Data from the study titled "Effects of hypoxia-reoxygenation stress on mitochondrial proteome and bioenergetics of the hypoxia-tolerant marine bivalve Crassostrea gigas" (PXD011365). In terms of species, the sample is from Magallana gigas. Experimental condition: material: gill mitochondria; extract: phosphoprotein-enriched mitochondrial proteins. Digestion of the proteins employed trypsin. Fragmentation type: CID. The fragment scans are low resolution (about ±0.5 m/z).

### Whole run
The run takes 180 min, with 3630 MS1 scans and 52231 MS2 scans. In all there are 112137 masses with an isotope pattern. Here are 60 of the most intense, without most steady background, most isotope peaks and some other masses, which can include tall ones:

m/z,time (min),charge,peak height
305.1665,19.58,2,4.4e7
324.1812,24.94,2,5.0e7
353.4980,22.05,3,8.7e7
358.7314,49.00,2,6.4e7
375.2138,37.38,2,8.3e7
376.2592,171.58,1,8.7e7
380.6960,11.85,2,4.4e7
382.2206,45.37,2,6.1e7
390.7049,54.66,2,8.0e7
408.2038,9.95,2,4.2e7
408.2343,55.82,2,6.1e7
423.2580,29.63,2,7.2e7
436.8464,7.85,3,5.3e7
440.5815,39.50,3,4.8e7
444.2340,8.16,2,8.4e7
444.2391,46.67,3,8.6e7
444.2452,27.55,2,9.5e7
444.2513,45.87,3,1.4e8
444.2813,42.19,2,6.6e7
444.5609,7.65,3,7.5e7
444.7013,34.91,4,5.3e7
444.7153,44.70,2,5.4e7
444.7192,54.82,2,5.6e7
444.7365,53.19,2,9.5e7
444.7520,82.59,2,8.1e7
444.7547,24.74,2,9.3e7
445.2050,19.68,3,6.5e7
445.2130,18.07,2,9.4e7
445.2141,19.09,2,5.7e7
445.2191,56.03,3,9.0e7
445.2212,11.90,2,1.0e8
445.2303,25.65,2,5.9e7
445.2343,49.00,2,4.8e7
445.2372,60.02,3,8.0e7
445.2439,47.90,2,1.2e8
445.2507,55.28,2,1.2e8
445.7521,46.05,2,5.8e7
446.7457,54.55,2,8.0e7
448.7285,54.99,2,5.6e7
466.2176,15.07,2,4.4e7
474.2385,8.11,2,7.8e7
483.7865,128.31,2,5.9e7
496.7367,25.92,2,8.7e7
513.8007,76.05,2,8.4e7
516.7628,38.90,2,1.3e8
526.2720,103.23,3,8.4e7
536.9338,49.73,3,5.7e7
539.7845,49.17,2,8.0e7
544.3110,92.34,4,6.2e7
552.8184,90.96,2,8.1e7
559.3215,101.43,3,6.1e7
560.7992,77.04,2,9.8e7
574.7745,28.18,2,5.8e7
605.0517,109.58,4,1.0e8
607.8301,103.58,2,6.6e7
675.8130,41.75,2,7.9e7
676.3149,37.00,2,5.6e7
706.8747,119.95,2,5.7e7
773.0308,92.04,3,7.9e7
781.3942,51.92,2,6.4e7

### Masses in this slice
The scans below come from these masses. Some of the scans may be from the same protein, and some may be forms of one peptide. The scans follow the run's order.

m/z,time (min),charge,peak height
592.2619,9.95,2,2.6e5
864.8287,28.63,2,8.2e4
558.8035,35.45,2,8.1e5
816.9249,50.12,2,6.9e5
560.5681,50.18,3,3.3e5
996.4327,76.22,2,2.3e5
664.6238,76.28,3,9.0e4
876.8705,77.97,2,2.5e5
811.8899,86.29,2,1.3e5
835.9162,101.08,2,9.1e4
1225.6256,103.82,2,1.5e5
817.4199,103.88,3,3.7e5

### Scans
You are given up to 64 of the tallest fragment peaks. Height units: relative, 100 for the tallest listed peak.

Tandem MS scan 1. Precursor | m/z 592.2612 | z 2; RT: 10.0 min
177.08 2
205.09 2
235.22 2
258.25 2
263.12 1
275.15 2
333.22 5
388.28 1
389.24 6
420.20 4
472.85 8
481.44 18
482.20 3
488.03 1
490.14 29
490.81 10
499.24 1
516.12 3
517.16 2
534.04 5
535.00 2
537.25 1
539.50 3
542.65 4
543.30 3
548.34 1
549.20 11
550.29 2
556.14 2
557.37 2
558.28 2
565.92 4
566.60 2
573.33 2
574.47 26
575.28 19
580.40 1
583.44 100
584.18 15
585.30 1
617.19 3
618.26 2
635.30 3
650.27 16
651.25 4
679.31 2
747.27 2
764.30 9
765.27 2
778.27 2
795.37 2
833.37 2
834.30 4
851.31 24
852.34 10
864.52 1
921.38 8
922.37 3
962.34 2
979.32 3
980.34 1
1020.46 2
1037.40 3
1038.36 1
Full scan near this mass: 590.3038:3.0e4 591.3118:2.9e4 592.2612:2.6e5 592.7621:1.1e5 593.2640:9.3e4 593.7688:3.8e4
Interpretation: GFQSNTC[+57.0215]NQK
P(correct): 0.99
Source protein: Fibropellin-1 (A0A8W8JHD7, Magallana gigas)
What each peak is: parent-H2O++ (583.44), y8++ (490.14), y7 (851.31), y8-H2O++ (481.44), y5 (650.27), parent-NH3++ (584.18), y4 (549.20), y7 isotope (852.34), y6 (764.30), y3 (389.24), b3 (333.22), y7-NH3 (834.30), y5 isotope (651.25), b4 (420.20), b6 (635.30), b5-H2O (516.12), y8 (979.32), b9 (1037.40), b6-H2O (617.19), y7-H2O (833.37), a2 (177.08), y4 isotope (550.29), y6 isotope (765.27), b2 (205.09), b7-NH3 (778.27), y2 (275.15), b9 isotope (1038.36), y8 isotope (980.34)

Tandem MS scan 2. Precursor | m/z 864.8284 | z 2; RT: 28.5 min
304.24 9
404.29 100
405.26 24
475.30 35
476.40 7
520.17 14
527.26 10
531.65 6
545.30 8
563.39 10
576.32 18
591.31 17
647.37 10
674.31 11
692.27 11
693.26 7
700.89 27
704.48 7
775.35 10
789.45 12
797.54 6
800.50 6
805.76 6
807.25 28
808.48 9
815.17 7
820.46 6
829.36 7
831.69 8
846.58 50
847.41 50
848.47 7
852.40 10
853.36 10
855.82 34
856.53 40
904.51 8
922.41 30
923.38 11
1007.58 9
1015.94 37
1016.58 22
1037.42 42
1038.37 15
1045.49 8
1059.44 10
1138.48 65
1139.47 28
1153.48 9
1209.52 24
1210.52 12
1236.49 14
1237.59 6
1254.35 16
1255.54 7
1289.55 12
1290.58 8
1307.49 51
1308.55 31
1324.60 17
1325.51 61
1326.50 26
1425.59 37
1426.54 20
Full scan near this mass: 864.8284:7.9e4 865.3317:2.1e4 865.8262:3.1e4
Interpretation: C[+57.0215]E[+14.0157]TDATDDC[+57.0215]ATAPC[+57.0215]K
P(correct): 0.90
Source protein: Fibropellin-1 (A0A8W8JHD7, Magallana gigas)
What each peak is: y3 (404.29), y10 (1138.48), b12 (1325.51), b12-H2O or y12-NH3 (1307.49), y9 (1037.42), y13 (1425.59), y4 (475.30), parent-H2O++ (855.82), y8 (922.41), b7 or y7 (807.25), y10 isotope (1139.47), b12 isotope (1326.50), y11 (1209.52), y13 isotope (1426.54), y5 (576.32), b5 (591.31), y12 (1324.60), b11 (1254.35), y9 isotope (1038.37), b11-H2O (1236.49), b4 (520.17), y7-H2O or b7-H2O (789.45), y11 isotope (1210.52), y8 isotope (923.38), b6-H2O (674.31), b6 (692.27), y6 (647.37), b2 (304.24), b10 (1153.48), b11 isotope (1255.54), y4 isotope (476.40), y13-H2O++ (704.48), b11-H2O isotope (1237.59)

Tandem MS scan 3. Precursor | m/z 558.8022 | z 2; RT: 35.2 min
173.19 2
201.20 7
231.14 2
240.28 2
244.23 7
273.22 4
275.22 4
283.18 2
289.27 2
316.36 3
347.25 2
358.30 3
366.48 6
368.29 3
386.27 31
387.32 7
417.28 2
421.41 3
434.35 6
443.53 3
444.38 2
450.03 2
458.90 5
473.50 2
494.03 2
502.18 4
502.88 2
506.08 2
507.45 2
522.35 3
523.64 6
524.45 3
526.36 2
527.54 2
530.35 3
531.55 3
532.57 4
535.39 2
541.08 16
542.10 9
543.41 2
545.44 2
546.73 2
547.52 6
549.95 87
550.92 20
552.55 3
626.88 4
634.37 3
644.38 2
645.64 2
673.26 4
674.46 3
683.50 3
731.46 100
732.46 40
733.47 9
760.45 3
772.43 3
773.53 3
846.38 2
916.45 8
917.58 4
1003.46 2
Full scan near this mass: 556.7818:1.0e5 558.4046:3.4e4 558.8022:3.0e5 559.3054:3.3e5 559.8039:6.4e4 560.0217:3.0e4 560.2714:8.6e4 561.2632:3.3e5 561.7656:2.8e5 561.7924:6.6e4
Interpretation: LSGQPSLSTAR
P(correct): 0.99
Source protein: Fibropellin-1 (A0A8W8JHD7, Magallana gigas)
What each peak is: y7 (731.46), parent-H2O++ (549.95), y7 isotope (732.46), b4 (386.27), y9 (916.45), b2 (201.20), b4 isotope (387.32), y5 (547.52), y4 (434.35), y9++ (458.90), y9 isotope (917.58), b7 (683.50), y6 (634.37), a4 (358.30), b4-H2O (368.29), y5-NH3 (530.35), a2 (173.19), y3 (347.25), y4-NH3 (417.28)

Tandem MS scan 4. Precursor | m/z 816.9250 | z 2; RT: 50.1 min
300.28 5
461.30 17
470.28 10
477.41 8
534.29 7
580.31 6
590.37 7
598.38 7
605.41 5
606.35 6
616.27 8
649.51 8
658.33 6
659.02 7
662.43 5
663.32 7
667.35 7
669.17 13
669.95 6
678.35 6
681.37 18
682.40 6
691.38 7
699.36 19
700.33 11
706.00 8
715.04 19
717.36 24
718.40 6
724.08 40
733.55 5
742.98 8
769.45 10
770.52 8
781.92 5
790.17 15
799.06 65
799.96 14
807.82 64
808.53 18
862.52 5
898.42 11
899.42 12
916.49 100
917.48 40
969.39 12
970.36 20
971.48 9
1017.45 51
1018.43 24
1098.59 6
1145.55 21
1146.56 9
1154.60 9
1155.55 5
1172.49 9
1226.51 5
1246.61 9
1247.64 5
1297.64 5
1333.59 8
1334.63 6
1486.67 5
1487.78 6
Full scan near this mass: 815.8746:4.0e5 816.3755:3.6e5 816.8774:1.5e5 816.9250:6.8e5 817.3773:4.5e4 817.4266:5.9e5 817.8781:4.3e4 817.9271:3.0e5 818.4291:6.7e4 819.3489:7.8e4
Interpretation: SVLSTQTPQTESNLK
P(correct): 0.99
Source protein: Fibropellin-1 (A0A8W8JHD7, Magallana gigas)
What each peak is: y8 (916.49), parent-H2O++ (807.82), y9 (1017.45), y8 isotope (917.48), y13++ (724.08), b7 (717.36), y9 isotope (1018.43), y10 (1145.55), y13-H2O++ (715.04), b7-H2O (699.36), y4 (461.30), y8-NH3 (899.42), y8-H2O (898.42), b5-H2O (470.28), y10 isotope (1146.56), b11-H2O (1154.60), b11 (1172.49), y11 (1246.61), y12 (1333.59), b6 (616.27), b6-H2O (598.38), y6 (691.38), y12++ (667.35), y5 (590.37), y12-H2O++ (658.33), b7 isotope (718.40), y12 isotope (1334.63), b14 isotope (1487.78), b14 (1486.67), b3 (300.28), y11 isotope (1247.64)

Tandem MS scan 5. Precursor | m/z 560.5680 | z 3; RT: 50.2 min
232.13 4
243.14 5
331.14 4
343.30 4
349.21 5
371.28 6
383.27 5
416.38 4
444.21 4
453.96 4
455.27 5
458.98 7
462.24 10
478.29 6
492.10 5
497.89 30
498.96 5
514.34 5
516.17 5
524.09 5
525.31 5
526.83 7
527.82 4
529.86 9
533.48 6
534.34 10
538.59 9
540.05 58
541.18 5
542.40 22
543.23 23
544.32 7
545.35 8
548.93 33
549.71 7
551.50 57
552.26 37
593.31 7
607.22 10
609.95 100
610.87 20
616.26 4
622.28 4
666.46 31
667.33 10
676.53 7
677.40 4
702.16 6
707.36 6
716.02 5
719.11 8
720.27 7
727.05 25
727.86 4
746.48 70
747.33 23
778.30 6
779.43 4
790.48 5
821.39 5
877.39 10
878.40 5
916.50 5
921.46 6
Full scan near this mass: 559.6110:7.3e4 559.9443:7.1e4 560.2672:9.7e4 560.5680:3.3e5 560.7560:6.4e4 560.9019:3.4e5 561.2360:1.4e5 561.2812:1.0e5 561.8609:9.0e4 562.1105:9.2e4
Interpretation: TSC[+57.0215]LPQSFHC[+57.0215]DN[+0.9840]GR
P(correct): 0.95
Source protein: Fibropellin-1 (A0A8W8JHD7, Magallana gigas)
What each peak is: y10++ or b10++ (609.95), y12++ (746.48), y11++ (666.46), y4 or b4 (462.24), b9++ (529.86), b8 (921.46), b3 (349.21), b3-H2O (331.14), y5 (622.28), y2 (232.13)

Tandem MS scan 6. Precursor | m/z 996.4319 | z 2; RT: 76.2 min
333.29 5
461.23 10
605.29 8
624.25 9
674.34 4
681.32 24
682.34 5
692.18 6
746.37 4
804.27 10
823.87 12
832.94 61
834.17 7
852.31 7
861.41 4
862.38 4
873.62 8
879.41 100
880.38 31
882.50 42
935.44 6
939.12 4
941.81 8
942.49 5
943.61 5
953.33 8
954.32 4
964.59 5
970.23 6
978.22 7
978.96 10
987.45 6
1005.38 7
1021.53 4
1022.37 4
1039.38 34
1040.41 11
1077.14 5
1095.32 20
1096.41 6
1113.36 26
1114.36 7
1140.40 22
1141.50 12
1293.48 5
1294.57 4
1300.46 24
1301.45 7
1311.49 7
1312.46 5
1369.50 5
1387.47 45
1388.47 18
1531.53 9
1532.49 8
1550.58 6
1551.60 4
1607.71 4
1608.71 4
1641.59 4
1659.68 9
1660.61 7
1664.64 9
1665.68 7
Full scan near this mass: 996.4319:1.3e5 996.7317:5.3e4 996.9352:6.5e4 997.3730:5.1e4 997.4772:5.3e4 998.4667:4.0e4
Interpretation: DLVGGYSC[+57.0215]TC[+57.0215]PTGYQGTR
P(correct): 0.99
Source protein: Fibropellin-1 (A0A8W8JHD7, Magallana gigas)
What each peak is: y8 (879.41), y15++ (832.94), y12 (1387.47), y16++ (882.50), y9 (1039.38), y8 isotope (880.38), b10 (1113.36), y6 (681.32), y11 (1300.46), y10 (1140.40), b10-H2O (1095.32), y12 isotope (1388.47), y15-H2O++ (823.87), y10 isotope (1141.50), y9 isotope (1040.41), y14++ (804.27), y4 (461.23), y5 (624.25), y15 (1664.64), b15 (1659.68), b14 (1531.53), b9 (953.33), b6 (605.29), y11 isotope (1301.45), b8 (852.31), b12 (1311.49), y15 isotope (1665.68), b15 isotope (1660.61), b10 isotope (1114.36), b10-H2O isotope (1096.41), b9-H2O (935.44), parent-H2O++ (987.45), b7 (692.18), y13 (1550.58), b12 isotope (1312.46), y6 isotope (682.34), b12-H2O (1293.48), y12-H2O (1369.50), y8-H2O (861.41), b15-H2O (1641.59), y14 (1607.71), b9 isotope (954.32), b12-H2O isotope (1294.57), b7-H2O (674.34), y14 isotope (1608.71), y13 isotope (1551.60), y9-H2O (1021.53)

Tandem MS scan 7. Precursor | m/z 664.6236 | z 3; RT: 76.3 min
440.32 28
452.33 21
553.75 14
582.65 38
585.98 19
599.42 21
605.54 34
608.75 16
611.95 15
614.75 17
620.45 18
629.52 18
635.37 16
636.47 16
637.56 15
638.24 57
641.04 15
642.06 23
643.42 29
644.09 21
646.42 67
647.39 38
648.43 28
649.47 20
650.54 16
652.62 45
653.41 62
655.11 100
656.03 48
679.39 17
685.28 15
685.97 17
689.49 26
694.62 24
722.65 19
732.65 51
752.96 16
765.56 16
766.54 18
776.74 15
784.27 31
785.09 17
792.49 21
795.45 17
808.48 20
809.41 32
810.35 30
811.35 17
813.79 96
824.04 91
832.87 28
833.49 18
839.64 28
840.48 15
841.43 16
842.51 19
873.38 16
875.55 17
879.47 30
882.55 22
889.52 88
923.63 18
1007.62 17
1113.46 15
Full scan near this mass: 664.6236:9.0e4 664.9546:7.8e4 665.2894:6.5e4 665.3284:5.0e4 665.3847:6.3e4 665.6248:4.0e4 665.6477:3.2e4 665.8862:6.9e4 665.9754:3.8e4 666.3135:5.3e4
Same neutral mass as scan 6, in a different charge state and at about the same time. Shared peaks include scan 6's b10, y8, y15++ and y16++.
Interpretation: DLVGGYSC[+57.0215]TC[+57.0215]PTGYQGTR
P(correct): 0.90
Source protein: Fibropellin-1 (A0A8W8JHD7, Magallana gigas)
What each peak is: b11++ or b6 (605.54), y8 (879.47), y15++ (832.87), y12++ (694.62), y16++ (882.55), b14++ (766.54), b10 (1113.46)

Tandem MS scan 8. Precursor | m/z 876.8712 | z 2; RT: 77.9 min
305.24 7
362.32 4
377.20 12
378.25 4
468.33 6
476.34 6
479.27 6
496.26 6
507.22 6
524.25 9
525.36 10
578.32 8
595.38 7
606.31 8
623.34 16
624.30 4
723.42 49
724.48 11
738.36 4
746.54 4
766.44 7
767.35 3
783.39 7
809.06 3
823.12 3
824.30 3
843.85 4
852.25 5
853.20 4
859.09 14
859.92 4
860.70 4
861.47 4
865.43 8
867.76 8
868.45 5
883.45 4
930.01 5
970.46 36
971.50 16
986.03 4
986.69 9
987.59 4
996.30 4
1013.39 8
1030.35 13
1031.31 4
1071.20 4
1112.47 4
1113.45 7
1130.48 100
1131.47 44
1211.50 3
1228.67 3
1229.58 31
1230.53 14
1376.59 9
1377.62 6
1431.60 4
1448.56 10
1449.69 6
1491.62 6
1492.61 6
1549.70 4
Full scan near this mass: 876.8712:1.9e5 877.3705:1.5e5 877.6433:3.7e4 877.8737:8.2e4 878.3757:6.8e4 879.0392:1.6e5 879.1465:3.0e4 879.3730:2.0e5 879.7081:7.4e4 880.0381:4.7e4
Interpretation: FNDFVC[+57.0215]SC[+57.0215]PTGYTGK
P(correct): 0.99
Source protein: Fibropellin-1 (A0A8W8JHD7, Magallana gigas)
What each peak is: y10 (1130.48), y7 (723.42), y10 isotope (1131.47), y9 (970.46), y11 (1229.58), y9 isotope (971.50), b5 (623.34), y11 isotope (1230.53), b8 (1030.35), b3 (377.20), y7 isotope (724.48), b12 (1448.56), y5 (525.36), b4 (524.25), y12 (1376.59), parent-H2O++ (867.76), b5-NH3 (606.31), b8-NH3 (1013.39), y8-H2O (865.43), y3 (305.24), b6 (783.39), a5 (595.38), y10-NH3 (1113.45), b6-NH3 (766.44), a4 (496.26), y13 (1491.62), b4-NH3 (507.22), y13 isotope (1492.61), y4 (468.33), b12 isotope (1449.69), y12 isotope (1377.62), b8 isotope (1031.31), b12-NH3 (1431.60), y10-H2O (1112.47), b3 isotope (378.25), y13++ (746.54), y8 (883.45), b5 isotope (624.30), y7++ (362.32), b13 (1549.70), b6-NH3 isotope (767.35), b10 (1228.67)

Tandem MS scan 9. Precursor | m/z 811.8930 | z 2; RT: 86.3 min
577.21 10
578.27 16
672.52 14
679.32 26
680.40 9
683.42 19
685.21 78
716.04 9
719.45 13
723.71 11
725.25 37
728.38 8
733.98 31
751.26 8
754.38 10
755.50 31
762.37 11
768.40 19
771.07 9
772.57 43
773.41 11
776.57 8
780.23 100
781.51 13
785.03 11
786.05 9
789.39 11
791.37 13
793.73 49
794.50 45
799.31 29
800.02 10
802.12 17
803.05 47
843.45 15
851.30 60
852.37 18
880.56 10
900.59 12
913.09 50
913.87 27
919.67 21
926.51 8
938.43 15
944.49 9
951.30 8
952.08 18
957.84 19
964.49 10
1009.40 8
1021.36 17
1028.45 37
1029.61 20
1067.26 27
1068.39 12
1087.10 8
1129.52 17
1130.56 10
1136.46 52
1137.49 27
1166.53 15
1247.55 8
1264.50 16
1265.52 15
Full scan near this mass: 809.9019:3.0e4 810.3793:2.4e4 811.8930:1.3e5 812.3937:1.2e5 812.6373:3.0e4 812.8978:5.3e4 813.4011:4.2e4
Interpretation: GVTTQN[+0.9840]GIATTWNMK
P(correct): 0.99
Source protein: Fibropellin-1 (A0A8W8JHD7, Magallana gigas)
What each peak is: y6 (780.23), y7 (851.30), y10 (1136.46), parent-H2O++ (803.05), y13++ (733.98), y10 isotope (1137.49), y5 (679.32), y12++ (683.42), y7 isotope (852.37), y9 (1021.36), y4 (578.27), y11 (1264.50), y11 isotope (1265.52), b9 (843.45), b8-H2O (754.38), y8 (964.49), b10 (944.49), y5 isotope (680.40), y11-NH3 (1247.55)

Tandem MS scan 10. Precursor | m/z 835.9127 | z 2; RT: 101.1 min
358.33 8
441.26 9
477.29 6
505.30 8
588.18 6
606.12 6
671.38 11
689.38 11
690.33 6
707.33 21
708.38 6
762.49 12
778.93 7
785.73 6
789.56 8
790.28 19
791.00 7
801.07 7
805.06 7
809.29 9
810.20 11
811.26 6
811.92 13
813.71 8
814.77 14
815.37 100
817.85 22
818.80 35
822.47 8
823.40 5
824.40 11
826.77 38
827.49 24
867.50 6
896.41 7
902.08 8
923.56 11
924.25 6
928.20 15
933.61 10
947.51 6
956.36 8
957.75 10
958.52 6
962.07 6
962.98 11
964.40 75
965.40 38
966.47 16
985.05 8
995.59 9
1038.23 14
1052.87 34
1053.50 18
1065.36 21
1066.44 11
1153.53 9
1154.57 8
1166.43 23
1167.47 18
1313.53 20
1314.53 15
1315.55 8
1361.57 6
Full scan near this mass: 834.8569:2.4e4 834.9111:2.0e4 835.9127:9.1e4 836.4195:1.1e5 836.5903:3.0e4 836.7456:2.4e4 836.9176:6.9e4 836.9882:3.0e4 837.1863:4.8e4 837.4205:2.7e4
Interpretation: FPIFTTPC[+57.0215]PSNVYK
P(correct): 0.99
Source protein: Fibropellin-1 (A0A8W8JHD7, Magallana gigas)
What each peak is: y8 (964.40), y8 isotope (965.40), parent-H2O++ (826.77), y10 (1166.43), y9 (1065.36), y6 or b6 (707.33), y11 (1313.53), y10 isotope (1167.47), y11 isotope (1314.53), y13++ (762.49), b6-H2O or y6-H2O (689.38), y9 isotope (1066.44), b5-H2O (588.18), b12 (1361.57), a4 (477.29)

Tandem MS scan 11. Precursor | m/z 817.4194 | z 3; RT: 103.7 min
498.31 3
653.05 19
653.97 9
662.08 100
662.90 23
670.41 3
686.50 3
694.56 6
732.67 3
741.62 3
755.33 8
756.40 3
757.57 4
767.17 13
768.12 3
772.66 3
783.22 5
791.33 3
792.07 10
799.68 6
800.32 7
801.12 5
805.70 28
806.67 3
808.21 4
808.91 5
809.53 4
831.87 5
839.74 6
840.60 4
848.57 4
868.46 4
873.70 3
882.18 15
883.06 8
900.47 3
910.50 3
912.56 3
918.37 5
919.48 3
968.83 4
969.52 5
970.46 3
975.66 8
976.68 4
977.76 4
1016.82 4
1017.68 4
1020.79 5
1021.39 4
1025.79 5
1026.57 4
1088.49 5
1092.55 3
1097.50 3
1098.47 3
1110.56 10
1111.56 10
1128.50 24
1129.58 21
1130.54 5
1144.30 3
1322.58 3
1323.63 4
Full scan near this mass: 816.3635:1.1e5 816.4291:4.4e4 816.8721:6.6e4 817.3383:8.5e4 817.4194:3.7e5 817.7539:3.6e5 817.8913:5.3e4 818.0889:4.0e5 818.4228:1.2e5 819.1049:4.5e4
Interpretation: LTSVTWTEPIPQGATIQESTYK
P(correct): 0.90
Source protein: Fibropellin-1 (A0A8W8JHD7, Magallana gigas)
What each peak is: y12++ (662.08), b10 (1128.50), b10 isotope (1129.58), y12-H2O++ (653.05), y16++ (882.18), y14++ (767.17), b10-NH3 (1111.56), b10-H2O (1110.56), b15++ (792.07), y6 (755.33), y8 (969.52), b8 (918.37), y7 (868.46), b8-H2O (900.47), b8 isotope (919.48), y6 isotope (756.40), y10 (1097.50), y8 isotope (970.46), y12 (1322.58), y4 (498.31), y10 isotope (1098.47)

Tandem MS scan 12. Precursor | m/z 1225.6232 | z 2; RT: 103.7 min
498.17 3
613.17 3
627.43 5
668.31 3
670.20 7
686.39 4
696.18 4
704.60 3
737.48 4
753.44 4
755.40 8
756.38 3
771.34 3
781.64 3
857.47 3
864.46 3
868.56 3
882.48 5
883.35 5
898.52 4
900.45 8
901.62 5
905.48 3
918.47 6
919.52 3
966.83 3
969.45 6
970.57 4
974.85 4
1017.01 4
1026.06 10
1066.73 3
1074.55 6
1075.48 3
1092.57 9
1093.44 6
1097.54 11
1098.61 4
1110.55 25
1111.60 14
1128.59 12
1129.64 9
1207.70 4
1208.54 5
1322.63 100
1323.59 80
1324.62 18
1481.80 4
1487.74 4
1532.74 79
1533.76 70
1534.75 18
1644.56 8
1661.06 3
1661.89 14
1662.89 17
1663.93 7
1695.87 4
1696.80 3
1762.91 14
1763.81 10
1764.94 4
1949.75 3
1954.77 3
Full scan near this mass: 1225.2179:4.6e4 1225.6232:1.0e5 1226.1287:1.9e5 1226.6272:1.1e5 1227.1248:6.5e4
The same neutral mass as scan 11, in a different charge state and at about the same time. Recurring here: that scan's b8, b10, y4, y6, y7, y8, y10 and y12.
Interpretation: LTSVTWTEPIPQGATIQESTYK
P(correct): 0.99
Source protein: Fibropellin-1 (A0A8W8JHD7, Magallana gigas)
What each peak is: y12 (1322.63), y12 isotope (1323.59), y14 (1532.74), y14 isotope (1533.76), b10-H2O (1110.55), y15 isotope (1662.89), y15 (1661.89), y16 (1762.91), b10-H2O isotope (1111.60), b10 (1128.59), y10 (1097.54), y16 isotope (1763.81), b10 isotope (1129.64), b8-H2O (900.45), y6 (755.40), y8 (969.45), b8 (918.47), y5 (627.43), y11-NH3 (1208.54), b8-H2O isotope (901.62), b16 (1695.87), y10 isotope (1098.61), b14 (1481.80), y8 isotope (970.57), y7 (868.56), y6 isotope (756.38), b7-H2O (771.34), y4 (498.17), b16 isotope (1696.80), b8 isotope (919.52)

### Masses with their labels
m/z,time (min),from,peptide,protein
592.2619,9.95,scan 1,GFQSNTC[+57.0215]NQK,Fibropellin-1 (A0A8W8JHD7)
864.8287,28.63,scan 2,C[+57.0215]E[+14.0157]TDATDDC[+57.0215]ATAPC[+57.0215]K,Fibropellin-1 (A0A8W8JHD7)
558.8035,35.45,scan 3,LSGQPSLSTAR,Fibropellin-1 (A0A8W8JHD7)
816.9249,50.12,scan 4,SVLSTQTPQTESNLK,Fibropellin-1 (A0A8W8JHD7)
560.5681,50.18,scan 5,TSC[+57.0215]LPQSFHC[+57.0215]DN[+0.9840]GR,Fibropellin-1 (A0A8W8JHD7)
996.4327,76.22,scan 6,DLVGGYSC[+57.0215]TC[+57.0215]PTGYQGTR,Fibropellin-1 (A0A8W8JHD7)
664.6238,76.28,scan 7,DLVGGYSC[+57.0215]TC[+57.0215]PTGYQGTR,Fibropellin-1 (A0A8W8JHD7)
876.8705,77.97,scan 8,FNDFVC[+57.0215]SC[+57.0215]PTGYTGK,Fibropellin-1 (A0A8W8JHD7)
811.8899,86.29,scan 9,GVTTQN[+0.9840]GIATTWNMK,Fibropellin-1 (A0A8W8JHD7)
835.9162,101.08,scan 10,FPIFTTPC[+57.0215]PSNVYK,Fibropellin-1 (A0A8W8JHD7)
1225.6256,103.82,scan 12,LTSVTWTEPIPQGATIQESTYK,Fibropellin-1 (A0A8W8JHD7)
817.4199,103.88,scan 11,LTSVTWTEPIPQGATIQESTYK,Fibropellin-1 (A0A8W8JHD7)

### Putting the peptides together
- Scans 1, 2, 3, 4, 5, 6, 7, 8, 9, 10, 11 and 12: 10 peptides of Fibropellin-1 (A0A8W8JHD7, Magallana gigas). These scans cover residues 104-118, 168-181, 281-291, 1461-1475, 1821-1835, 1921-1938, 2147-2156, 2174-2188, 2695-2708 and 2714-2735 of its 4053 residues.